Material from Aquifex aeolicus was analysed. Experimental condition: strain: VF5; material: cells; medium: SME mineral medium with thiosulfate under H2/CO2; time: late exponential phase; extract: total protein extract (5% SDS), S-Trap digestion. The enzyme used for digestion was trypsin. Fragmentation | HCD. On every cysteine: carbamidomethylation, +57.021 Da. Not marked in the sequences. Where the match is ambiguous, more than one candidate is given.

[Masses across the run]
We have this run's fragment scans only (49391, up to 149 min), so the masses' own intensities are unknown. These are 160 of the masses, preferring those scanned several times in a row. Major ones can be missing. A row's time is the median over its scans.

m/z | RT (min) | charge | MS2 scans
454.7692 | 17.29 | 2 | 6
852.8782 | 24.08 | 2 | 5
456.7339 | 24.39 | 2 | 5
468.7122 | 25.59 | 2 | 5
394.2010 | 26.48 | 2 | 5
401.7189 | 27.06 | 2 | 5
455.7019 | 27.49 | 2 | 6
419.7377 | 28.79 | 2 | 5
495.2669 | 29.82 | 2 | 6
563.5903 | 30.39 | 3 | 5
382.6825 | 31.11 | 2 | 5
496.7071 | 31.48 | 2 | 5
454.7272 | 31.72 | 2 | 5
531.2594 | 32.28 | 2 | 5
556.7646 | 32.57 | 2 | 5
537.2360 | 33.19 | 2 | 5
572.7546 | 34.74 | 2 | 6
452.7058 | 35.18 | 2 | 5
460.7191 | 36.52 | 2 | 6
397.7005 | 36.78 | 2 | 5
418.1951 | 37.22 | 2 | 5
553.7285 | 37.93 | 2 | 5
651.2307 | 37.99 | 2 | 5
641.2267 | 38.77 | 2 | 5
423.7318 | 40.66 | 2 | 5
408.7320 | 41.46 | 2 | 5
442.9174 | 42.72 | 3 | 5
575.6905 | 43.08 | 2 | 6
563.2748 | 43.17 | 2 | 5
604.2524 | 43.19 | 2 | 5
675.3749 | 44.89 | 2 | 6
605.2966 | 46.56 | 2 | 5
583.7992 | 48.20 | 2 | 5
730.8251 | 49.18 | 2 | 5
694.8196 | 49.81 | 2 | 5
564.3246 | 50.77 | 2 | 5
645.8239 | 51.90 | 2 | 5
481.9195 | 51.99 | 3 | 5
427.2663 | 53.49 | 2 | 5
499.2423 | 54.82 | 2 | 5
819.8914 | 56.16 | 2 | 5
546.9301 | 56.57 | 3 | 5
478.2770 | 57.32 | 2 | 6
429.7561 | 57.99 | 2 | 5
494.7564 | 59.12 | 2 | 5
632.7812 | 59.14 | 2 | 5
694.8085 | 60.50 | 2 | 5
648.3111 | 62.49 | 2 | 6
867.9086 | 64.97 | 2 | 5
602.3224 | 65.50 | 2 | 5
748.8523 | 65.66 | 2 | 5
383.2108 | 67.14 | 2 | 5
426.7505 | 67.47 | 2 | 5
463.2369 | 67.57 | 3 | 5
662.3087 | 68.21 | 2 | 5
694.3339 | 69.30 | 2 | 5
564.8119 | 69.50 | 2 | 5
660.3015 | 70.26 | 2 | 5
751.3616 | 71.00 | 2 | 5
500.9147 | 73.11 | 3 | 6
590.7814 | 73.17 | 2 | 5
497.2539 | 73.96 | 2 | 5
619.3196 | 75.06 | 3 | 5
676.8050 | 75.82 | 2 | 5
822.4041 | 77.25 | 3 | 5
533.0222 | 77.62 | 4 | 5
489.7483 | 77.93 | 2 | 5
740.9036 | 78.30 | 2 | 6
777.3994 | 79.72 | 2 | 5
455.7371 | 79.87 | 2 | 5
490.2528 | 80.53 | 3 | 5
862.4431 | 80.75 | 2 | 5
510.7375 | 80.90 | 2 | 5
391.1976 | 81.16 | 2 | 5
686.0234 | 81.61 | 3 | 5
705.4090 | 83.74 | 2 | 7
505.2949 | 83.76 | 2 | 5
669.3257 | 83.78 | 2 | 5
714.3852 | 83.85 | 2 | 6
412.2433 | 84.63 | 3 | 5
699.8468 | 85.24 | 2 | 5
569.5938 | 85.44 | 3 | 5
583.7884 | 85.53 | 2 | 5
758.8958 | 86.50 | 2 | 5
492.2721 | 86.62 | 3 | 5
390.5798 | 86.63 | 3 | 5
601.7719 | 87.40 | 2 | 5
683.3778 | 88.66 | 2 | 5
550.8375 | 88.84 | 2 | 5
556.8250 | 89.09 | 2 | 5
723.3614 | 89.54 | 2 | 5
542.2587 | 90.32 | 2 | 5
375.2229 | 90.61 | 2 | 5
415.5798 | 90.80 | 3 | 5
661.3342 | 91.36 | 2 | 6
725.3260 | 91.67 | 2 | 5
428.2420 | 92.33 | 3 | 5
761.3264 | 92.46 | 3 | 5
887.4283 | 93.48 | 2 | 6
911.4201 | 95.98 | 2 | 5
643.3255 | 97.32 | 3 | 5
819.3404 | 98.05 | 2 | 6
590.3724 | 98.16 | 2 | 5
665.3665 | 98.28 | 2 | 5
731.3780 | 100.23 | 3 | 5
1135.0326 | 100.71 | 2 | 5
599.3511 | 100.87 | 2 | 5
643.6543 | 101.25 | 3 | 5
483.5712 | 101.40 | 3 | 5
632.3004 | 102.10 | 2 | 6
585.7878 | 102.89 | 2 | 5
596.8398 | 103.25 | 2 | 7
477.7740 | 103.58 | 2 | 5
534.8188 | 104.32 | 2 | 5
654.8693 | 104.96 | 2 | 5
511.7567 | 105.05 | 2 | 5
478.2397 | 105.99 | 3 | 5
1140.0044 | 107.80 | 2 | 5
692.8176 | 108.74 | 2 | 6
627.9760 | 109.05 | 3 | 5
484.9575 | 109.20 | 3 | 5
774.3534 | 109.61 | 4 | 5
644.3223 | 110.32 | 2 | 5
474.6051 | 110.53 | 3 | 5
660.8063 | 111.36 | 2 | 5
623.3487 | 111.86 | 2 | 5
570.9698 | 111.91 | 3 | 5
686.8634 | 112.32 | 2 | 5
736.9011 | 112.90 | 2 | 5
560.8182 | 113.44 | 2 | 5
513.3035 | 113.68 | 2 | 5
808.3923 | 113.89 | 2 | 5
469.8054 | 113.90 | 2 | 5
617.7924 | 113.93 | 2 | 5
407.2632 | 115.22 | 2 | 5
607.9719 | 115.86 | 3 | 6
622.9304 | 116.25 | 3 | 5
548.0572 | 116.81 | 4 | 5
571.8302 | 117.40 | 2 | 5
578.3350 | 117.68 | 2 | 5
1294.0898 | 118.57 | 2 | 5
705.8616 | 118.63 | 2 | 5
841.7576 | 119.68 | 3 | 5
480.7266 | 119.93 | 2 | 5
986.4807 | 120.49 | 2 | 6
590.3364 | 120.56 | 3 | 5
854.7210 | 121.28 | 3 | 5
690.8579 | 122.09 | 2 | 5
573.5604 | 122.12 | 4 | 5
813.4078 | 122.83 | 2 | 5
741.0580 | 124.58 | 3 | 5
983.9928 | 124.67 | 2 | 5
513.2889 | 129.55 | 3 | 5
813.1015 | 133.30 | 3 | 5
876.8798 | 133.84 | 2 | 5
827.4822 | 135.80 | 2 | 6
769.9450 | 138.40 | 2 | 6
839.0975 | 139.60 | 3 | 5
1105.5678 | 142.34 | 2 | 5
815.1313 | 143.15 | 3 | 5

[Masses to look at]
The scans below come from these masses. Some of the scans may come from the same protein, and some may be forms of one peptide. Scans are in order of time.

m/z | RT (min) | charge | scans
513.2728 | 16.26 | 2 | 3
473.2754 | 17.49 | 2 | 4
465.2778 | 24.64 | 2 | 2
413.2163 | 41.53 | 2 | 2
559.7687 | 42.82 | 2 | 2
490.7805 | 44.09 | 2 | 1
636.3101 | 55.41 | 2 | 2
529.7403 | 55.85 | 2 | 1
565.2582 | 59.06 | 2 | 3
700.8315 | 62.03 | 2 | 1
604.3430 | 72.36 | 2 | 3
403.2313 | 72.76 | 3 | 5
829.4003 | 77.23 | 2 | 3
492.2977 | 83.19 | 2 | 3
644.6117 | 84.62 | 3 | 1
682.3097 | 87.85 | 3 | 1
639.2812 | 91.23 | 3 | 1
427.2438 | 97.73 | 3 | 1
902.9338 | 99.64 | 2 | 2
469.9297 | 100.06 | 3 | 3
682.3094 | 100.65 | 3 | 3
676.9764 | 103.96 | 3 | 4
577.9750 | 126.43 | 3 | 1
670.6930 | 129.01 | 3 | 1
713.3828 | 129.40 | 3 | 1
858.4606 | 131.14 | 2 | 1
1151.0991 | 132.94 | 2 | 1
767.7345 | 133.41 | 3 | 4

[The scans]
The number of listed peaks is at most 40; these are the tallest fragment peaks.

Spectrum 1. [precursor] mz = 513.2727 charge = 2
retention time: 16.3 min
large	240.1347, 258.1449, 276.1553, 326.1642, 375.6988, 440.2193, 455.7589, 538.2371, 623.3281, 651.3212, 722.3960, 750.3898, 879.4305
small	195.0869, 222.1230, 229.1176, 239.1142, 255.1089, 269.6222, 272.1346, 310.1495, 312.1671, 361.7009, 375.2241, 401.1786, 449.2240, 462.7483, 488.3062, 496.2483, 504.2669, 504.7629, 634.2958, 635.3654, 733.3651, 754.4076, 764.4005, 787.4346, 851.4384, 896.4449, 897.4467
Explained peaks:
m/z 276.16: y2 +EK
m/z 375.22: y3 +V
m/z 488.31: y4 +L
m/z 754.41: y6 +EH
m/z 455.76: y7^2+ +R
m/z 272.13: b2 +DR
m/z 401.18: b3 +E
m/z 538.24: b4 +H
m/z 269.62: b4^2+
m/z 651.32: b5 +L
m/z 326.16: b5^2+
m/z 750.39: b6 +V
m/z 375.70: b6^2+
m/z 879.43: b7 +E
m/z 440.22: b7^2+
m/z 258.14: y2-H2O
m/z 255.11: b2-NH3
m/z 634.30: b5-NH3
m/z 733.37: b6-NH3
m/z 623.33: a5
m/z 722.40: a6
m/z 851.44: a7
m/z 504.27: precursor-H2O^2+
m/z 504.76: precursor-NH3^2+
m/z 229.12: int(VE)
Suggested sequence: DREHLVEK (near certain)

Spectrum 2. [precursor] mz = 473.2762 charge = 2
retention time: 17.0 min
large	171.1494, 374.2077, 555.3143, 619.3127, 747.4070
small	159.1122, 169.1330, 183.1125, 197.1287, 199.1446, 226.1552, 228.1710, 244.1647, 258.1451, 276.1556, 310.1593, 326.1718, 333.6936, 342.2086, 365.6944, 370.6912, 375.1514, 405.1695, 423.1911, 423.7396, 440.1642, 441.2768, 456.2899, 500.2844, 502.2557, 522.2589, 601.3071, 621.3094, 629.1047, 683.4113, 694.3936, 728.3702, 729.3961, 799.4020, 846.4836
Explained peaks:
m/z 276.16: y2 +EK
m/z 423.19: y3 +M(ox)
m/z 522.26: y4 +V
m/z 619.31: y5 +P
m/z 310.16: y5^2+
m/z 747.41: y6 +K
m/z 374.21: y6^2+
m/z 846.48: y7 +V
m/z 423.74: y7^2+
m/z 199.14: b2 +VV
m/z 258.15: y2-H2O
m/z 555.31: y5-CH4SO
m/z 601.31: y5-H2O
m/z 683.41: y6-CH4SO
m/z 729.40: y6-H2O
m/z 342.21: y6-CH4SO^2+
m/z 365.69: y6-NH3^2+
m/z 171.15: a2
m/z 441.28: precursor-CH4SO^2+
m/z 169.13: int(PV-CO)
m/z 197.13: int(PV)
m/z 226.16: int(KP)
m/z 228.17: int(VK)
Suggested sequence: VVKPVM(ox)EK (near certain)

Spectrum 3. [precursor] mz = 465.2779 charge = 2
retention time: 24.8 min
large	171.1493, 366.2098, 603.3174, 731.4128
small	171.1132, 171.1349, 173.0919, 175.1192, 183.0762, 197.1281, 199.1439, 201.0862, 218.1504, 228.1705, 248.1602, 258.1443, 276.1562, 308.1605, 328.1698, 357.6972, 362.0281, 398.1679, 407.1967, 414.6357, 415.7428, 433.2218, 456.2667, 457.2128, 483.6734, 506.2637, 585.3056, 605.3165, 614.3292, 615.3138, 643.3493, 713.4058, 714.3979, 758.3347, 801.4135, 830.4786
Relative to scan 2, the neutral mass is about 16.00 Da lighter. The peaks in common include that scan's b2 and y2. Moved by the same mass, divided by the ion's charge: that scan's y3 to 407.20, y4 to 506.26, y5 to 603.32, y6 to 731.41, y6^2+ to 366.21.
Explained peaks:
m/z 276.16: y2 +EK
m/z 407.20: y3 +M
m/z 506.26: y4 +V
m/z 603.32: y5 +P
m/z 731.41: y6 +K
m/z 366.21: y6^2+
m/z 830.48: y7 +V
m/z 415.74: y7^2+
m/z 199.14: b2 +VV
m/z 258.14: y2-H2O
m/z 585.31: y5-H2O
m/z 713.41: y6-H2O
m/z 357.70: y6-NH3^2+
m/z 171.15: a2
m/z 197.13: int(PV)
m/z 228.17: int(VK)
m/z 328.17: int(PVM)
m/z 456.27: int(KPVM)
m/z 457.21: int(PVME)
Suggested sequence: VVKPVMEK (near certain)

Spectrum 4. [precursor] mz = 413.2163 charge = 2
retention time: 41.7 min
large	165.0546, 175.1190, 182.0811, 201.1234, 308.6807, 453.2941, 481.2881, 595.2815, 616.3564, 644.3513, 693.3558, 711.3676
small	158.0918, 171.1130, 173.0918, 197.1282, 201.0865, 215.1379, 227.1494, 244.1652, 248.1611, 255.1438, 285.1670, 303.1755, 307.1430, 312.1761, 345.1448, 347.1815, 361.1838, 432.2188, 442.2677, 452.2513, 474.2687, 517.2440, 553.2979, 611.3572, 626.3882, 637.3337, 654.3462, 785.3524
Explained peaks:
m/z 182.08: y1 +Y
m/z 345.14: y2 +Y
m/z 285.17: b3 +AGR
m/z 481.29: b5 +PV
m/z 644.35: b6 +Y
m/z 453.29: a5
m/z 616.36: a6
Suggested sequence: AGRPVYY (likely)

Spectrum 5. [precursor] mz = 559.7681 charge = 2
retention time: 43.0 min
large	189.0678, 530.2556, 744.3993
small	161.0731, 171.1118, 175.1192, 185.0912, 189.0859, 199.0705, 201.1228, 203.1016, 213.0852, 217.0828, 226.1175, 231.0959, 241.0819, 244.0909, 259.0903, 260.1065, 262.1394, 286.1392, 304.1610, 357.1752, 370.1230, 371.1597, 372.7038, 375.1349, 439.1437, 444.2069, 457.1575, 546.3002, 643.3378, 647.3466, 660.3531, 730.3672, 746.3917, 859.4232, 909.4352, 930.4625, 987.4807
Explained peaks: no assignments
Suggested sequence: unknown

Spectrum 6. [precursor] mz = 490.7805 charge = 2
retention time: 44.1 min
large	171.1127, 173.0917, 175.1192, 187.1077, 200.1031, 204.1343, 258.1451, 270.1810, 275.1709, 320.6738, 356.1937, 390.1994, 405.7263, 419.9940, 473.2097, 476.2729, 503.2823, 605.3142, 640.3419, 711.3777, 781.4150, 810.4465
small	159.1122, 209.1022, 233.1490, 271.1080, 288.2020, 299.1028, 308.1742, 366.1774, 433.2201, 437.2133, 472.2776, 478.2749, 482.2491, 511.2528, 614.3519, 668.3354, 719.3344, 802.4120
Explained peaks:
m/z 204.13: y2 +GK
m/z 275.17: y3 +A
m/z 390.20: y4 +D
m/z 503.28: y5 +I
m/z 640.34: y6 +H
m/z 320.67: y6^2+
m/z 711.38: y7 +A
m/z 356.19: y7^2+
m/z 810.45: y8 +V
m/z 405.73: y8^2+
m/z 171.11: b2 +GI
m/z 270.18: b3 +V
m/z 478.27: b5 +AH
m/z 187.11: y2-NH3
m/z 258.15: y3-NH3
m/z 209.10: int(AH)
m/z 308.17: int(VAH)
m/z 366.18: int(HID)
m/z 437.21: int(AHID)
Suggested sequence: GIVAHIDAGK (near certain)

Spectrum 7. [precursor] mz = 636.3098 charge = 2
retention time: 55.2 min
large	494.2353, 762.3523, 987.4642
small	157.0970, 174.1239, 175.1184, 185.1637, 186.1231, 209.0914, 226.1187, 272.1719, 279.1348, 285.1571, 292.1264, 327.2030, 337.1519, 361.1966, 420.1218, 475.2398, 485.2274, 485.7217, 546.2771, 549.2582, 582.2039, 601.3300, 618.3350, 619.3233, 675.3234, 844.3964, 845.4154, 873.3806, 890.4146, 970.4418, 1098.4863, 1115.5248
Explained peaks:
m/z 175.12: y1 +R
m/z 361.20: y2 +W
m/z 475.24: y3 +N
m/z 546.28: y4 +A
m/z 675.32: y5 +E
m/z 762.35: y6 +S
m/z 890.41: y7 +Q
m/z 987.46: y8 +P
m/z 494.24: y8^2+
m/z 1115.52: y9 +Q
m/z 157.10: b2 +GV
m/z 285.16: b3 +Q
m/z 873.38: y7-NH3
m/z 970.44: y8-NH3
m/z 485.23: y8-H2O^2+
m/z 485.72: y8-NH3^2+
m/z 1098.49: y9-NH3
m/z 549.26: y9-H2O^2+
m/z 226.12: int(QP)
Suggested sequence: GVQPQSEANWR (near certain)

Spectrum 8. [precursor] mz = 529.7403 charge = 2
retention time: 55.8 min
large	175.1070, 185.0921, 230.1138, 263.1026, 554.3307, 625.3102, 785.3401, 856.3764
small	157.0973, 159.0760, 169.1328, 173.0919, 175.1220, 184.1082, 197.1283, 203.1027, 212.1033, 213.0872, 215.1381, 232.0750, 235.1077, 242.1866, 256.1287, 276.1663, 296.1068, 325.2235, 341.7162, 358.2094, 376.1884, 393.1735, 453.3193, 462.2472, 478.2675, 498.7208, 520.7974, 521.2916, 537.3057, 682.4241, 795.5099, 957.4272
Explained peaks:
m/z 276.17: y2 +TR
m/z 462.25: y3 +W
m/z 625.31: y4 +Y
m/z 785.34: y5 +C
m/z 393.17: y5^2+
m/z 856.38: y6 +A
m/z 957.43: y7 +T
m/z 203.10: b2 +TT
m/z 185.09: b2-H2O
m/z 256.13: b3-H2O
m/z 175.11: a2
m/z 173.09: int(TA)
m/z 232.08: int(AC)
Suggested sequence: TTACYWTR (near certain)

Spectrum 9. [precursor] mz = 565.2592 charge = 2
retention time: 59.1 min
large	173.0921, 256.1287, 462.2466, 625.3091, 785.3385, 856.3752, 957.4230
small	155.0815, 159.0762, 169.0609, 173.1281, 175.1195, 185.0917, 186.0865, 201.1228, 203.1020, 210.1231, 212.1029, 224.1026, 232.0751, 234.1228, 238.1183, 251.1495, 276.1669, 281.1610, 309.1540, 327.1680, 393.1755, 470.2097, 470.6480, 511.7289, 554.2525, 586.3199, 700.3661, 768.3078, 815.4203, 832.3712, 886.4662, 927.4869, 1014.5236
Relative to scan 8, this peptide measures about 71.04 Da heavier. Shared peaks include that scan's y2, y3, y4, y5, y5^2+, y6 and y7.
Explained peaks:
m/z 175.12: y1 +R
m/z 276.17: y2 +T
m/z 462.25: y3 +W
m/z 625.31: y4 +Y
m/z 785.34: y5 +C
m/z 393.18: y5^2+
m/z 856.38: y6 +A
m/z 957.42: y7 +T
m/z 173.09: b2 +AT
m/z 768.31: y5-NH3
m/z 470.21: y7-H2O^2+
m/z 155.08: b2-H2O
m/z 256.13: b3-H2O
m/z 327.17: b4-H2O
m/z 185.09: int(TT-H2O)
m/z 203.10: int(TT)
m/z 232.08: int(AC)
Suggested sequence: ATTACYWTR (near certain)

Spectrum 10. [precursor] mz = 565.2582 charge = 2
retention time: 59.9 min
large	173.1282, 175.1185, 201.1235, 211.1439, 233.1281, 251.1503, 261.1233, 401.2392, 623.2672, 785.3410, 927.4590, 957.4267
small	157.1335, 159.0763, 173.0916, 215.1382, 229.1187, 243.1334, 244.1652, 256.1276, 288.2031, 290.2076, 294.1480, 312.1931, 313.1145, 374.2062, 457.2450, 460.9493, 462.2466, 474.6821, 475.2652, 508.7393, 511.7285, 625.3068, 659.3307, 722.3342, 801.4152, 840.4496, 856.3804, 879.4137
The same precursor as scan 9. Recurring here: scan 9's b2, y1, y3, y4, y5, y6 and y7.
Explained peaks:
m/z 175.12: y1 +R
m/z 462.25: y3 +WT
m/z 625.31: y4 +Y
m/z 785.34: y5 +C
m/z 856.38: y6 +A
m/z 957.43: y7 +T
m/z 173.09: b2 +AT
m/z 256.13: b3-H2O
Suggested sequence: ATTACYWTR (near certain)

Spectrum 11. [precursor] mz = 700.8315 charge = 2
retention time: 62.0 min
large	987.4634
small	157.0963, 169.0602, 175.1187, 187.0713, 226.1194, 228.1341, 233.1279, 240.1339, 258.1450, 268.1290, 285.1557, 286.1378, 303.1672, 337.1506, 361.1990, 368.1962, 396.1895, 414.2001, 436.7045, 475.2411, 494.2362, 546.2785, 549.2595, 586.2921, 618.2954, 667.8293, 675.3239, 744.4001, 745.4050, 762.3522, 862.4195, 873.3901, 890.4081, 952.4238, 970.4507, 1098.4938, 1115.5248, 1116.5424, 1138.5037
Against scan 7, the neutral mass is about 129.04 Da heavier. The peaks in common include that scan's y3, y4, y5, y6, y7, y8, y8^2+ and y9. Moved by the same mass: scan 7's b2 to 286.14 (b3 here), b3 to 414.20 (b4 here).
Explained peaks:
m/z 175.12: y1 +R
m/z 361.20: y2 +W
m/z 475.24: y3 +N
m/z 546.28: y4 +A
m/z 675.32: y5 +E
m/z 762.35: y6 +S
m/z 890.41: y7 +Q
m/z 987.46: y8 +P
m/z 494.24: y8^2+
m/z 1115.52: y9 +Q
m/z 187.07: b2 +EG
m/z 286.14: b3 +V
m/z 414.20: b4 +Q
m/z 873.39: y7-NH3
m/z 436.70: y7-H2O^2+
m/z 1098.49: y9-NH3
m/z 549.26: y9-H2O^2+
m/z 169.06: b2-H2O
m/z 268.13: b3-H2O
m/z 396.19: b4-H2O
m/z 258.15: a3
m/z 157.10: int(GV)
m/z 226.12: int(QP)
m/z 228.13: int(VQ)
m/z 285.16: int(GVQ)
Suggested sequence: EGVQPQSEANWR (near certain)

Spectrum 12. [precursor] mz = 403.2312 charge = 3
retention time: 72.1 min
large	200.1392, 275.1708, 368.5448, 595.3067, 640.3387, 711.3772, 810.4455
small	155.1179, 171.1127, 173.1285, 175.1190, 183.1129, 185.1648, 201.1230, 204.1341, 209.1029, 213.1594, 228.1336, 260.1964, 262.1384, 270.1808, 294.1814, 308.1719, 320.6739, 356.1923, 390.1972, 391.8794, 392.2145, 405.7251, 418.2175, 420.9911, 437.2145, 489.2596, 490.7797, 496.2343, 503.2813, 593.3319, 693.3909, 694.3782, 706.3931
Compared with scan 6, the neutral mass is about 227.13 Da heavier. Recurring here: scan 6's y4, y5, y6, y6^2+, y7, y7^2+, y8 and y8^2+.
Explained peaks:
m/z 204.13: y2 +GK
m/z 275.17: y3 +A
m/z 390.20: y4 +D
m/z 503.28: y5 +I
m/z 640.34: y6 +H
m/z 320.67: y6^2+
m/z 711.38: y7 +A
m/z 356.19: y7^2+
m/z 810.45: y8 +V
m/z 405.73: y8^2+
m/z 490.78: y10^2+ +GI
m/z 228.13: b2 +NI
m/z 200.14: a2
m/z 171.11: int(IG)
m/z 185.16: int(IV-CO)
m/z 209.10: int(AH)
m/z 213.16: int(IV)
m/z 270.18: int(GIV)
m/z 308.17: int(VAH)
m/z 437.21: int(AHID)
Suggested sequence: NIGIVAHIDAGK (near certain)

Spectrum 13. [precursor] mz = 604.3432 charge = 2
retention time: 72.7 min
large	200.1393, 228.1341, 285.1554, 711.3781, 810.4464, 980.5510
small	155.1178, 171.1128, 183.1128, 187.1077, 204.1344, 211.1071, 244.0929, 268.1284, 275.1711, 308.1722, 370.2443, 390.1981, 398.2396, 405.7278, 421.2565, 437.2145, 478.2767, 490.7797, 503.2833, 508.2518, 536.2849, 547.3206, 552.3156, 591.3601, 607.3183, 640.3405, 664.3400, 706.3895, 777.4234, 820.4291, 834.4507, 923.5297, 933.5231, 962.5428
Same neutral mass as scan 12, at another charge. Recurring here: scan 12's y3, y4, y5, y6, y7, y8, y8^2+ and y10^2+.
Explained peaks:
m/z 204.13: y2 +GK
m/z 275.17: y3 +A
m/z 390.20: y4 +D
m/z 503.28: y5 +I
m/z 640.34: y6 +H
m/z 711.38: y7 +A
m/z 810.45: y8 +V
m/z 405.73: y8^2+
m/z 923.53: y9 +I
m/z 980.55: y10 +G
m/z 490.78: y10^2+
m/z 547.32: y11^2+ +I
m/z 228.13: b2 +NI
m/z 285.16: b3 +G
m/z 398.24: b4 +I
m/z 933.52: b9
m/z 187.11: y2-NH3
m/z 962.54: y10-H2O
m/z 211.11: b2-NH3
m/z 268.13: b3-NH3
m/z 200.14: a2
m/z 370.24: a4
m/z 171.11: int(IG)
m/z 244.09: int(DAG)
m/z 308.17: int(VAH)
m/z 421.26: int(IVAH)
m/z 437.21: int(AHID)
Suggested sequence: NIGIVAHIDAGK (near certain)

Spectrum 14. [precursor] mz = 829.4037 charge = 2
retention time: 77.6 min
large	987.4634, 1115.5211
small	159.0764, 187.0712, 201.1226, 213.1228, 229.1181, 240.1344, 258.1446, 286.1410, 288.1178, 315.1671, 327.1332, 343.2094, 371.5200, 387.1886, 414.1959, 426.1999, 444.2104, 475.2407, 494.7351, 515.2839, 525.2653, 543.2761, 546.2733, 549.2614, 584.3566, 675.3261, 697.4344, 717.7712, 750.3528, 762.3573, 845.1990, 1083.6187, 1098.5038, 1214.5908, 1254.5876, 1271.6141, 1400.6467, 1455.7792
Against scan 11, the neutral mass is about 257.14 Da heavier. The peaks in common include scan 11's y3, y4, y5, y6, y8 and y9. Moved by the same mass: scan 11's b2 to 444.21 (b5 here), b3 to 543.28 (b6 here).
Explained peaks:
m/z 475.24: y3 +NWR
m/z 546.27: y4 +A
m/z 675.33: y5 +E
m/z 762.36: y6 +S
m/z 987.46: y8 +PQ
m/z 1115.52: y9 +Q
m/z 1214.59: y10 +V
m/z 1271.61: y11 +G
m/z 1400.65: y12 +E
m/z 159.08: b2 +SA
m/z 258.14: b3 +V
m/z 387.19: b4 +E
m/z 444.21: b5 +G
m/z 543.28: b6 +V
m/z 1098.50: y9-NH3
m/z 549.26: y9-H2O^2+
m/z 1254.59: y11-NH3
m/z 240.13: b3-H2O
m/z 426.20: b5-H2O
m/z 525.27: b6-H2O
m/z 515.28: a6
m/z 187.07: int(EG)
m/z 201.12: int(VE-CO)
m/z 229.12: int(VE)
m/z 286.14: int(VEG)
m/z 288.12: int(SEA)
m/z 414.20: int(EGVQ)
Suggested sequence: SAVEGVQPQSEANWR (near certain)

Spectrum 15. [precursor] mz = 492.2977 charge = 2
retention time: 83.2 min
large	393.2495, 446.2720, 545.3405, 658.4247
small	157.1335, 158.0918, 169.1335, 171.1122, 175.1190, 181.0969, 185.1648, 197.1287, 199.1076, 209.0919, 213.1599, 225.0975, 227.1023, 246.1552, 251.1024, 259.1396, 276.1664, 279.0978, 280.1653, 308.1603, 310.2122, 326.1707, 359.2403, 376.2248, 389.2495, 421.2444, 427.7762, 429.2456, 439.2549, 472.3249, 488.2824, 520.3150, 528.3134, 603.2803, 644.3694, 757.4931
Explained peaks:
m/z 175.12: y1 +R
m/z 545.34: y4 +EKL
m/z 658.42: y5 +I
m/z 757.49: y6 +V
m/z 427.78: y7^2+ +P
m/z 227.10: b2 +EP
m/z 326.17: b3 +V
m/z 439.25: b4 +I
m/z 158.09: y1-NH3
m/z 528.31: y4-NH3
m/z 209.09: b2-H2O
m/z 308.16: b3-H2O
m/z 421.24: b4-H2O
m/z 199.11: a2
m/z 169.13: int(PV-CO)
m/z 185.16: int(VI-CO)
m/z 197.13: int(PV)
m/z 213.16: int(VI)
m/z 310.21: int(PVI)
Suggested sequence: EPVIEKLR (likely)

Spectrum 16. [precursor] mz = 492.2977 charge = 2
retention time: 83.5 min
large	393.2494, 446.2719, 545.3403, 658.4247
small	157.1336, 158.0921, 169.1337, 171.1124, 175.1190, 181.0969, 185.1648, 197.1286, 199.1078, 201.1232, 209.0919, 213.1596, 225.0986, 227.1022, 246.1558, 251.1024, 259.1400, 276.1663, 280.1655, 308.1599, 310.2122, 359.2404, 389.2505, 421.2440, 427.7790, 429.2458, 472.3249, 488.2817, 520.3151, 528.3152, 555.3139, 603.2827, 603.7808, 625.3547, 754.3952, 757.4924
Explained peaks:
m/z 175.12: y1 +R
m/z 545.34: y4 +EKL
m/z 658.42: y5 +I
m/z 757.49: y6 +V
m/z 427.78: y7^2+ +P
m/z 227.10: b2 +EP
m/z 158.09: y1-NH3
m/z 528.32: y4-NH3
m/z 209.09: b2-H2O
m/z 308.16: b3-H2O
m/z 421.24: b4-H2O
m/z 199.11: a2
m/z 169.13: int(PV-CO)
m/z 185.16: int(VI-CO)
m/z 197.13: int(PV)
m/z 213.16: int(VI)
m/z 310.21: int(PVI)
Suggested sequence: EPVIEKLR (likely)

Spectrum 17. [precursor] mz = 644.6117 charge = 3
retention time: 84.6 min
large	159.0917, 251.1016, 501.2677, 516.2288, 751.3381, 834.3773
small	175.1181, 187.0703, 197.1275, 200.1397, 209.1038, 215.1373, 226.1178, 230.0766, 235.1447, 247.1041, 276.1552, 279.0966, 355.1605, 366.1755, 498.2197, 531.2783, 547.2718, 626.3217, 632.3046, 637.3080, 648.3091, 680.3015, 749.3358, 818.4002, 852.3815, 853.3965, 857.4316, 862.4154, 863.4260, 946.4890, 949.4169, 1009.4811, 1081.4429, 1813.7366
Explained peaks:
m/z 276.16: y2 +EK
m/z 501.27: y4 +PQ
m/z 648.31: y5 +M(ox)
m/z 834.38: y6 +W
m/z 949.42: y7 +D
m/z 187.07: b2 +GE
m/z 680.30: b7
m/z 751.34: b8 +A
m/z 852.38: b9 +T
m/z 355.16: int(PQE)
m/z 366.18: int(EVH)
m/z 159.09: imm(W)
Suggested sequence: GEVHEGAATMDWM(ox)PQEK (likely) or GEVHEGAATM(ox)DWMPQEK (long shot)
Too few site-determining ions to place the modification firmly.

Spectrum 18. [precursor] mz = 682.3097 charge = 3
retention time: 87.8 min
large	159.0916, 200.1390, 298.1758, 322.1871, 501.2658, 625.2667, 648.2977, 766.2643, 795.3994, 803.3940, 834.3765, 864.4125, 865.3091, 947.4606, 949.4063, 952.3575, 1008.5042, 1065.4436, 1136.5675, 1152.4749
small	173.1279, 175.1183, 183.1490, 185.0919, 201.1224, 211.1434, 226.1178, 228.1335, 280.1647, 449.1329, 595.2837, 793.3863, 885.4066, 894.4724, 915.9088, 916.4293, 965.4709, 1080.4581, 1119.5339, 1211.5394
Explained peaks:
m/z 501.27: y4
m/z 648.30: y5 +M(ox)
m/z 834.38: y6 +W
m/z 949.41: y7 +D
m/z 1080.46: y8 +M
m/z 793.39: b8
m/z 864.41: b9 +A
m/z 965.47: b10 +T
m/z 1211.54: b12 +MD
m/z 885.41: y7-CH4SO
m/z 947.46: b10-H2O
m/z 159.09: imm(W)
Suggested sequence: IGEVHEGAATMDWM(ox)PQEK (very likely)

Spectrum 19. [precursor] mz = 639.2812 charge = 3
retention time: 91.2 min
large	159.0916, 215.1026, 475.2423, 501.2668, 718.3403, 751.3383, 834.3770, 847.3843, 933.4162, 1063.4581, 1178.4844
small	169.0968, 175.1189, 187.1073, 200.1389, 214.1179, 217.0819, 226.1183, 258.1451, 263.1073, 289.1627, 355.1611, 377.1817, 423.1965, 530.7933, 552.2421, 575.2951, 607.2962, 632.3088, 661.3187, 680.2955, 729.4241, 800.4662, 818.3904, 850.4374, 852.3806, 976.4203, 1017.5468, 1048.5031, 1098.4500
Explained peaks:
m/z 501.27: y4
m/z 632.31: y5 +M
m/z 818.39: y6 +W
m/z 933.42: y7 +D
m/z 423.20: b4
m/z 552.24: b5 +E
m/z 680.30: b7 +GA
m/z 751.34: b8 +A
m/z 852.38: b9 +T
m/z 1098.45: b11 +MD
m/z 834.38: b9-H2O
m/z 258.15: a3
m/z 226.12: int(PQ)
m/z 355.16: int(PQE)
m/z 159.09: imm(W)
Suggested sequence: GEVHEGAATMDWMPQEK (near certain)

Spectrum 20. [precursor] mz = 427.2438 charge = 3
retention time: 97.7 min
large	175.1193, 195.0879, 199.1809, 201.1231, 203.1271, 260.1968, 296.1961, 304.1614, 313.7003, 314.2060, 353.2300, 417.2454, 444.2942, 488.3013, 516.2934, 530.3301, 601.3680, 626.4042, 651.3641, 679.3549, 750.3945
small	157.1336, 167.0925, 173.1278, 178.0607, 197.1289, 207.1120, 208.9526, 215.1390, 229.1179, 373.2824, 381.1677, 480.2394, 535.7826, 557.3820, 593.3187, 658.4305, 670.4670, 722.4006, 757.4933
Explained peaks:
m/z 175.12: y1 +R
m/z 304.16: y2 +E
m/z 417.25: y3 +L
m/z 530.33: y4 +L
m/z 601.37: y5 +A
m/z 353.23: b3 +RPV
m/z 516.29: b4 +Y
m/z 679.35: b5 +Y
m/z 750.39: b6 +A
m/z 488.30: a4
m/z 651.36: a5
m/z 722.40: a6
m/z 197.13: int(PV)
Suggested sequence: RPVYYALLER (near certain)

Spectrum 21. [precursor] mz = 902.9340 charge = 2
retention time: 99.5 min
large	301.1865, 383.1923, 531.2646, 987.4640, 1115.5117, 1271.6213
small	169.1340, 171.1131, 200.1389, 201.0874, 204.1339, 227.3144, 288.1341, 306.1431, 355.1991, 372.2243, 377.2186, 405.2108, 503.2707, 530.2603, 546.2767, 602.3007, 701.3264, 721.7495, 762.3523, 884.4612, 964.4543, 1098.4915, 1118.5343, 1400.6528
Against scan 14, this peptide measures about 147.06 Da heavier. Shared peaks include scan 14's y4, y6, y8, y9, y11 and y12. Moved by the same mass: scan 14's b2 to 306.14 (b3 here), b3 to 405.21 (b4 here).
Explained peaks:
m/z 546.28: y4
m/z 762.35: y6 +SE
m/z 987.46: y8 +PQ
m/z 1115.51: y9 +Q
m/z 1271.62: y11 +GV
m/z 1400.65: y12 +E
m/z 306.14: b3 +FSA
m/z 405.21: b4 +V
m/z 1098.49: y9-NH3
m/z 288.13: b3-H2O
m/z 377.22: a4
m/z 171.11: int(AV)
m/z 201.09: int(EA)
Suggested sequence: FSAVEGVQPQSEANWR (very likely)

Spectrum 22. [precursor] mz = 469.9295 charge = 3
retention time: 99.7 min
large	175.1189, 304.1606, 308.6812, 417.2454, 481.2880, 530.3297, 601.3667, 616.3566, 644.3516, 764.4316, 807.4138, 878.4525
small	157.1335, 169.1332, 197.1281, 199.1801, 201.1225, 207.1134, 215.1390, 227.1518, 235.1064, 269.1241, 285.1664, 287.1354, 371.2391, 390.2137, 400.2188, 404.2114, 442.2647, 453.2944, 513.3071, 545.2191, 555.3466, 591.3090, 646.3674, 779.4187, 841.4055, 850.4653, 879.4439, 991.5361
Compared with scan 20, this peptide measures about 128.06 Da heavier. The peaks in common include that scan's y1, y2, y3, y4 and y5. Shifted by that mass: scan 20's b3 to 481.29 (b5 here), b4 to 644.35 (b6 here), b5 to 807.41 (b7 here), b6 to 878.45 (b8 here).
Explained peaks:
m/z 175.12: y1 +R
m/z 304.16: y2 +E
m/z 417.25: y3 +L
m/z 530.33: y4 +L
m/z 601.37: y5 +A
m/z 764.43: y6 +Y
m/z 285.17: b3 +AGR
m/z 481.29: b5 +PV
m/z 644.35: b6 +Y
m/z 807.41: b7 +Y
m/z 404.21: b7^2+
m/z 878.45: b8 +A
m/z 991.54: b9 +L
m/z 287.14: y2-NH3
m/z 400.22: y3-NH3
m/z 513.31: y4-NH3
m/z 453.29: a5
m/z 616.36: a6
m/z 779.42: a7
m/z 169.13: int(PV-CO)
m/z 197.13: int(PV)
m/z 207.11: int(YA-CO)
m/z 235.11: int(YA)
Suggested sequence: AGRPVYYALLER (near certain)

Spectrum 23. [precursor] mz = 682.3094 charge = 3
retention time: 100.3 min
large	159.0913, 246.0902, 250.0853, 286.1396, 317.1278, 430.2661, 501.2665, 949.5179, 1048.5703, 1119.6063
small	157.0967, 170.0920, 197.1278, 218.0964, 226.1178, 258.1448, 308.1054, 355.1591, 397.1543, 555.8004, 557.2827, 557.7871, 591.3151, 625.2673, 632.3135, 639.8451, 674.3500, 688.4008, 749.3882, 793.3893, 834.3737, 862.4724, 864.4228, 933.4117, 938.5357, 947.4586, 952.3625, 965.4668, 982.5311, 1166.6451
The same precursor as scan 18, but 12 min later. A modification may sit on another residue here, which would move the fragments between the two sites. Recurring here: scan 18's b8, b9, b10 and y4.
Explained peaks:
m/z 501.27: y4
m/z 632.31: y5 +M
m/z 933.41: y7 +DW
m/z 793.39: b8
m/z 864.42: b9 +A
m/z 965.47: b10 +T
m/z 258.14: y2-H2O
m/z 947.46: b10-H2O
m/z 286.14: int(GEV)
m/z 355.16: int(PQE)
m/z 159.09: imm(W)
Suggested sequence: IGEVHEGAATM(ox)DWMPQEK (very likely) or IGEVHEGAATMDWM(ox)PQEK (long shot)
Too few site-determining ions to place the modification firmly.
Further peaks fit a co-eluting peptide: NMAVSLTMSPSVK/2 at m/z 682.85, with b2 246.09, b3 317.13, y4 430.27, y7 749.39, y8 862.47, y10 1048.57, y11 1119.61

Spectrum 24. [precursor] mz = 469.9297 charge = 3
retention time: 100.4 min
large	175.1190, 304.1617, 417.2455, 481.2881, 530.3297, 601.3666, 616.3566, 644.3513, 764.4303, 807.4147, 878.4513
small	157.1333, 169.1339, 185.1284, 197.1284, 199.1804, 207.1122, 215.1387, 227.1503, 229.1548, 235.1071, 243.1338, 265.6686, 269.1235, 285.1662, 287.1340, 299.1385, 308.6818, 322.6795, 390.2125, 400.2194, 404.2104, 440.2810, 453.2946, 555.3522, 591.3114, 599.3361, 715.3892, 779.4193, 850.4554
Same precursor as scan 22. Recurring here: that scan's b7^2+, b8, y1, y2, y3, y4, y5 and y6.
Explained peaks:
m/z 175.12: y1 +R
m/z 304.16: y2 +E
m/z 417.25: y3 +L
m/z 530.33: y4 +L
m/z 265.67: y4^2+
m/z 601.37: y5 +A
m/z 764.43: y6 +Y
m/z 285.17: b3 +AGR
m/z 481.29: b5 +PV
m/z 644.35: b6 +Y
m/z 322.68: b6^2+
m/z 807.41: b7 +Y
m/z 404.21: b7^2+
m/z 878.45: b8 +A
m/z 287.13: y2-NH3
m/z 400.22: y3-NH3
m/z 453.29: a5
m/z 616.36: a6
m/z 779.42: a7
m/z 850.46: a8
m/z 157.13: int(AL-CO)
m/z 169.13: int(PV-CO)
m/z 185.13: int(AL)
m/z 197.13: int(PV)
m/z 207.11: int(YA-CO)
m/z 215.14: int(LE-CO)
m/z 235.11: int(YA)
m/z 243.13: int(LE)
Suggested sequence: AGRPVYYALLER (near certain)

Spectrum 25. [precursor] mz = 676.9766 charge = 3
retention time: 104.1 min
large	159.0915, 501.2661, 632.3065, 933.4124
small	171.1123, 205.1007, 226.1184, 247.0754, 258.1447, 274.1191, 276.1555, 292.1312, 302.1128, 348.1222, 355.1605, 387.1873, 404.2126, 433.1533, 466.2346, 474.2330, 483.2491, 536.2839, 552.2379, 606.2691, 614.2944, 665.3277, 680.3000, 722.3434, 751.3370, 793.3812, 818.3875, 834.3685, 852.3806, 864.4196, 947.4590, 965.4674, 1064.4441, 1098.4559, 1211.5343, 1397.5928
Relative to scan 23, the neutral mass is about 16.00 Da lighter. The peaks in common include scan 23's b8, b9, b10, y4, y5 and y7.
Explained peaks:
m/z 276.16: y2 +EK
m/z 404.21: y3 +Q
m/z 501.27: y4 +P
m/z 632.31: y5 +M
m/z 818.39: y6 +W
m/z 933.41: y7 +D
m/z 1064.44: y8 +M
m/z 171.11: b2 +IG
m/z 536.28: b5 +EVH
m/z 665.33: b6 +E
m/z 722.34: b7 +G
m/z 793.38: b8 +A
m/z 864.42: b9 +A
m/z 965.47: b10 +T
m/z 1211.53: b12 +MD
m/z 606.27: b12^2+
m/z 258.14: y2-H2O
m/z 387.19: y3-NH3
m/z 483.25: y4-H2O
m/z 614.29: y5-H2O
m/z 947.46: b10-H2O
m/z 474.23: b10-H2O^2+
m/z 226.12: int(PQ)
m/z 247.08: int(MD)
m/z 274.12: int(DW-CO)
m/z 302.11: int(DW)
m/z 348.12: int(TMD)
m/z 355.16: int(PQE)
m/z 433.15: int(MDW)
m/z 159.09: imm(W)
Suggested sequence: IGEVHEGAATMDWMPQEK (near certain)

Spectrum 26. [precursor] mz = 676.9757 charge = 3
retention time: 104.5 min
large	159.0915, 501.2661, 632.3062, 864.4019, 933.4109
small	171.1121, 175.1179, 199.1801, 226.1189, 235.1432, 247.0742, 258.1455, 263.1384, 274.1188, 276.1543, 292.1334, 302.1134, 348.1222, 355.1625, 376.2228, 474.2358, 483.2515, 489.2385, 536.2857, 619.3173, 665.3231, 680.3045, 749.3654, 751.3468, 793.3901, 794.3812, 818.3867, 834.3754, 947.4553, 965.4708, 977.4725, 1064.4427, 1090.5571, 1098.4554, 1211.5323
Same precursor as scan 25 and at about the same time. Recurring here: scan 25's b10, b12, y2, y4, y5, y6, y7 and y8.
Explained peaks:
m/z 276.15: y2 +EK
m/z 501.27: y4 +PQ
m/z 632.31: y5 +M
m/z 818.39: y6 +W
m/z 933.41: y7 +D
m/z 1064.44: y8 +M
m/z 171.11: b2 +IG
m/z 536.29: b5 +EVH
m/z 665.32: b6 +E
m/z 793.39: b8 +GA
m/z 965.47: b10 +AT
m/z 1211.53: b12 +MD
m/z 258.15: y2-H2O
m/z 483.25: y4-H2O
m/z 947.46: b10-H2O
m/z 474.24: b10-H2O^2+
m/z 226.12: int(PQ)
m/z 247.07: int(MD)
m/z 274.12: int(DW-CO)
m/z 302.11: int(DW)
m/z 348.12: int(TMD)
m/z 355.16: int(PQE)
m/z 159.09: imm(W)
Suggested sequence: IGEVHEGAATMDWMPQEK (near certain)

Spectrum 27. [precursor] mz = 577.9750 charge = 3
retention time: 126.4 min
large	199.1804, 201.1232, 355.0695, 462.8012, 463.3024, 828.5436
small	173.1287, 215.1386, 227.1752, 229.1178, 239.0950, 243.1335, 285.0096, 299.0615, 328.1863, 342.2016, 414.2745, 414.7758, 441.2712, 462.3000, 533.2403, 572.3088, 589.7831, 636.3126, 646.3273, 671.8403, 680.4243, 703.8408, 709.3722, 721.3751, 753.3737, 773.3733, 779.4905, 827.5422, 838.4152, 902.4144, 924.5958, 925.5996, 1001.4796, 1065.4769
Explained peaks:
m/z 636.31: y6
m/z 773.37: y7 +H
m/z 902.41: y8 +E
m/z 1065.48: y9 +Y
m/z 533.24: y9^2+
m/z 589.78: y10^2+ +I
m/z 646.33: y11^2+ +L
m/z 703.84: y12^2+ +D
m/z 753.37: y13^2+ +V
m/z 227.18: b2 +LI
m/z 441.27: b4 +VD
m/z 709.37: y7-CH4SO
m/z 838.42: y8-CH4SO
m/z 1001.48: y9-CH4SO
m/z 671.84: y12-CH4SO^2+
m/z 721.38: y13-CH4SO^2+
m/z 199.18: a2
m/z 328.19: int(IVD)
m/z 342.20: int(DLI)
Suggested sequence: LIVDLIYEHGISGM(ox)R (near certain)

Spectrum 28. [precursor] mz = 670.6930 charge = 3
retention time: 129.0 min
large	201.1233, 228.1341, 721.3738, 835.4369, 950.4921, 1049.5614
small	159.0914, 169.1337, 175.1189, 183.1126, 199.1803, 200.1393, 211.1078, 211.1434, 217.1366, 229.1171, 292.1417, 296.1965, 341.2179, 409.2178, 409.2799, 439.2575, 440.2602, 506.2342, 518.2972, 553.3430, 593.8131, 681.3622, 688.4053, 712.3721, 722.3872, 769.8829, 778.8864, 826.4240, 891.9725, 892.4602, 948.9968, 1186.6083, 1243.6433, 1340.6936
Explained peaks:
m/z 175.12: y1 +R
m/z 950.49: y8
m/z 1049.56: y9 +V
m/z 593.81: y10^2+ +H
m/z 1243.64: y11 +G
m/z 1340.69: y12 +P
m/z 721.37: y13^2+ +T
m/z 778.89: y14^2+ +D
m/z 835.44: y15^2+ +I
m/z 891.97: y16^2+ +I
m/z 949.00: y17^2+ +N
m/z 228.13: b2 +IN
m/z 341.22: b3 +I
m/z 712.37: y13-H2O^2+
m/z 769.88: y14-H2O^2+
m/z 826.42: y15-H2O^2+
m/z 211.11: b2-NH3
m/z 200.14: a2
m/z 201.12: int(ID-CO)
m/z 229.12: int(ID)
m/z 292.14: int(PGH)
m/z 506.23: int(PGHVD)
Suggested sequence: INIIDTPGHVDFSVEVVR (near certain)

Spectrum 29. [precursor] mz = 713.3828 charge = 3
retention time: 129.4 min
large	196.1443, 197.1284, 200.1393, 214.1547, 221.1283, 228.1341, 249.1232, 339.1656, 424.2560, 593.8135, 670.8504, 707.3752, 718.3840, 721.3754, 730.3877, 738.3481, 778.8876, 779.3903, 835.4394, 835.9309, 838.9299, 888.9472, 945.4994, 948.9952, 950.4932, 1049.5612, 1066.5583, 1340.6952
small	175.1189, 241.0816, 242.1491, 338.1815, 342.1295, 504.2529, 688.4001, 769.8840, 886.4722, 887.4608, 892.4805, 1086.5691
Compared with scan 28, this peptide measures about 128.07 Da heavier. Shared peaks include scan 28's y1, y8, y9, y10^2+, y12, y13^2+, y14^2+ and y17^2+.
Explained peaks:
m/z 175.12: y1 +R
m/z 688.40: y6
m/z 950.49: y8 +DF
m/z 1049.56: y9 +V
m/z 593.81: y10^2+ +H
m/z 1340.70: y12 +PG
m/z 670.85: y12^2+
m/z 721.38: y13^2+ +T
m/z 778.89: y14^2+ +D
m/z 949.00: y17^2+ +NII
m/z 242.15: b2 +QI
m/z 769.88: y14-H2O^2+
m/z 338.18: b3-H2O
m/z 339.17: b3-NH3
m/z 214.15: a2
m/z 707.38: precursor-H2O^3+
m/z 200.14: int(IN-CO)
m/z 228.13: int(IN)
m/z 779.39: y14^2+ iso1
Suggested sequence: QINIIDTPGHVDFSVEVVR (near certain)

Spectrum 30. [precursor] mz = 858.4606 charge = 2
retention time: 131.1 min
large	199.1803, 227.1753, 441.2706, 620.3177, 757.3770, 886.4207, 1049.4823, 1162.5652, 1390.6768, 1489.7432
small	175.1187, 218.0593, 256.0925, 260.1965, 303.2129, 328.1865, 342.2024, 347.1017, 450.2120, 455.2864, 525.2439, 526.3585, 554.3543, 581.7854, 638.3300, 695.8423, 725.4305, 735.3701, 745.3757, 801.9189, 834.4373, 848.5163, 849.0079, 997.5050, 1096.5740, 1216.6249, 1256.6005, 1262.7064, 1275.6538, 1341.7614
Compared with scan 27, this peptide measures about 16.00 Da lighter. Shared peaks include scan 27's b2 and b4. Shifted by that mass, divided by the ion's charge: that scan's y6 to 620.32, y7 to 757.38, y8 to 886.42, y9 to 1049.48, y9^2+ to 525.24.
Explained peaks:
m/z 175.12: y1 +R
m/z 450.21: y4 +SGM
m/z 620.32: y6 +GI
m/z 757.38: y7 +H
m/z 886.42: y8 +E
m/z 1049.48: y9 +Y
m/z 525.24: y9^2+
m/z 1162.57: y10 +I
m/z 581.79: y10^2+
m/z 1275.65: y11 +L
m/z 638.33: y11^2+
m/z 1390.68: y12 +D
m/z 695.84: y12^2+
m/z 1489.74: y13 +V
m/z 745.38: y13^2+
m/z 801.92: y14^2+ +I
m/z 227.18: b2 +LI
m/z 441.27: b4 +VD
m/z 554.35: b5 +L
m/z 199.18: a2
m/z 526.36: a5
m/z 328.19: int(IVD)
m/z 342.20: int(DLI)
Suggested sequence: LIVDLIYEHGISGMR (near certain)
Further peaks fit a co-eluting peptide: GCEICVYVCSDLLK/2 at m/z 858.39, with b2 218.06, y2 260.20, b3 347.10, y6 735.37, y7 834.44, y8 997.51, y9 1096.57, y10 1256.60

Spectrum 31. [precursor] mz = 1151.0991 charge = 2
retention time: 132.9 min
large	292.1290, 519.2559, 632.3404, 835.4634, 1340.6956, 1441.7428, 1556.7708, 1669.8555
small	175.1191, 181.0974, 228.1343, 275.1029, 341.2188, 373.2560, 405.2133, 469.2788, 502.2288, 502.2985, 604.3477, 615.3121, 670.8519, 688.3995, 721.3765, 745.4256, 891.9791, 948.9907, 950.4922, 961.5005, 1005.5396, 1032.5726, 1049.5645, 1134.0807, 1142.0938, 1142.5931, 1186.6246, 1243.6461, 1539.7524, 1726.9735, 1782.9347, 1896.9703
Relative to scan 29, the neutral mass is about 163.06 Da heavier. Recurring here: scan 29's y1, y6, y8, y9, y12, y12^2+, y13^2+ and y17^2+. Moved by the same mass: scan 29's b2 to 405.21 (b3 here).
Explained peaks:
m/z 175.12: y1 +R
m/z 373.26: y3 +VV
m/z 502.30: y4 +E
m/z 688.40: y6 +SV
m/z 835.46: y7 +F
m/z 950.49: y8 +D
m/z 1049.56: y9 +V
m/z 1186.62: y10 +H
m/z 1243.65: y11 +G
m/z 1340.70: y12 +P
m/z 670.85: y12^2+
m/z 1441.74: y13 +T
m/z 721.38: y13^2+
m/z 1556.77: y14 +D
m/z 1669.86: y15 +I
m/z 1782.93: y16 +I
m/z 891.98: y16^2+
m/z 1896.97: y17 +N
m/z 948.99: y17^2+
m/z 1005.54: y18^2+ +I
m/z 292.13: b2 +YQ
m/z 405.21: b3 +I
m/z 519.26: b4 +N
m/z 632.34: b5 +I
m/z 745.43: b6 +I
m/z 961.50: b8 +DT
m/z 1539.75: y14-NH3
m/z 275.10: b2-NH3
m/z 502.23: b4-NH3
m/z 615.31: b5-NH3
m/z 604.35: a5
m/z 1142.09: precursor-H2O^2+
m/z 1142.59: precursor-NH3^2+
m/z 228.13: int(IN)
m/z 341.22: int(INI)
m/z 469.28: int(QINI)
Suggested sequence: YQINIIDTPGHVDFSVEVVR (near certain)

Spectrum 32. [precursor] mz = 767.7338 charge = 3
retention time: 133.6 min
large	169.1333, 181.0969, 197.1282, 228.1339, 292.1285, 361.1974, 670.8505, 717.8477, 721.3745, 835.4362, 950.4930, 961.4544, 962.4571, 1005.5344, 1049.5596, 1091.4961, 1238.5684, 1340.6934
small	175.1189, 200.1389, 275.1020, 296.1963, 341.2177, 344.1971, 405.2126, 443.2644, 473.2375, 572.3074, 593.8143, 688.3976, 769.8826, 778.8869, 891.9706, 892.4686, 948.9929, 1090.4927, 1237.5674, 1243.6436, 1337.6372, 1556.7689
Same neutral mass as scan 31, in a different charge state. The peaks in common include that scan's y11, y12, y12^2+, y13^2+, y14, y16^2+, y17^2+ and y18^2+.
Explained peaks:
m/z 175.12: y1 +R
m/z 688.40: y6
m/z 950.49: y8 +DF
m/z 1049.56: y9 +V
m/z 593.81: y10^2+ +H
m/z 1243.64: y11 +G
m/z 1340.69: y12 +P
m/z 670.85: y12^2+
m/z 721.37: y13^2+ +T
m/z 1556.77: y14 +D
m/z 778.89: y14^2+
m/z 835.44: y15^2+ +I
m/z 891.97: y16^2+ +I
m/z 948.99: y17^2+ +N
m/z 1005.53: y18^2+ +I
m/z 292.13: b2 +YQ
m/z 405.21: b3 +I
m/z 769.88: y14-H2O^2+
m/z 275.10: b2-NH3
m/z 200.14: int(IN-CO)
m/z 228.13: int(IN)
m/z 341.22: int(INI)
m/z 892.47: y16^2+ iso1
Suggested sequence: YQINIIDTPGHVDFSVEVVR (near certain)

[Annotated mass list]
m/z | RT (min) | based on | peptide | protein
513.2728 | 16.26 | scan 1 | DREHLVEK | ilvC
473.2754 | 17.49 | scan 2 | VVKPVM(ox)EK | ilvC
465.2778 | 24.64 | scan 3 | VVKPVMEK | ilvC
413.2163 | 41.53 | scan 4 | AGRPVYY (uncertain) | ilvC, if the peptide is right
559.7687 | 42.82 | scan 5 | unassigned | -
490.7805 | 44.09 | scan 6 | GIVAHIDAGK | fusA
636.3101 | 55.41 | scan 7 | GVQPQSEANWR | fusA
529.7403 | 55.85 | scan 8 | TTACYWTR | fusA
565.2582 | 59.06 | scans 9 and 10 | ATTACYWTR | fusA
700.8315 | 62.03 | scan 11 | EGVQPQSEANWR | fusA
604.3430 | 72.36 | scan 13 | NIGIVAHIDAGK | fusA
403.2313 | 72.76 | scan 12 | NIGIVAHIDAGK | fusA
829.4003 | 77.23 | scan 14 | SAVEGVQPQSEANWR | fusA
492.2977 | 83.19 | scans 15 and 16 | EPVIEKLR (uncertain) | -
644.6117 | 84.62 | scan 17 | GEVHEGAATMDWM(ox)PQEK (site uncertain) | fusA
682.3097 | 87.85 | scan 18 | IGEVHEGAATMDWM(ox)PQEK | fusA
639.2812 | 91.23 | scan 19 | GEVHEGAATMDWMPQEK | fusA
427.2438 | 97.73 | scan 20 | RPVYYALLER | ilvC
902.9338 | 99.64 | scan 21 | FSAVEGVQPQSEANWR | fusA
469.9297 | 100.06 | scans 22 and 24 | AGRPVYYALLER | ilvC
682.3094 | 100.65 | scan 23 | IGEVHEGAATM(ox)DWMPQEK (site uncertain) | fusA
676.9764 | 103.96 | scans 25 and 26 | IGEVHEGAATMDWMPQEK | fusA
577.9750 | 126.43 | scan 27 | LIVDLIYEHGISGM(ox)R | ilvC
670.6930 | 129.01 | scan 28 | INIIDTPGHVDFSVEVVR | fusA
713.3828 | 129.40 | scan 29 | QINIIDTPGHVDFSVEVVR | fusA
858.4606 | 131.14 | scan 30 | LIVDLIYEHGISGMR | ilvC
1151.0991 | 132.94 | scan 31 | YQINIIDTPGHVDFSVEVVR | fusA
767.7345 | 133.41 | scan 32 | YQINIIDTPGHVDFSVEVVR | fusA

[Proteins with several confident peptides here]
- Scans 1, 2, 3, 20, 22, 24, 27 and 30: 5 peptides of Ketol-acid reductoisomerase (NADP(+)) (ilvC, O67289). These scans cover residues 234-248, 269-276 and 296-315 of its 333 residues. Scan 4 may belong here too.
- Scans 6, 7, 8, 9, 10, 11, 12, 13, 14, 17, 18, 19, 21, 23, 25, 26, 28, 29, 31 and 32: 13 peptides of Elongation factor G (fusA, O66428). These scans cover residues 12-23, 40-57, 66-74, 79-98 and 110-125 of its 699 residues.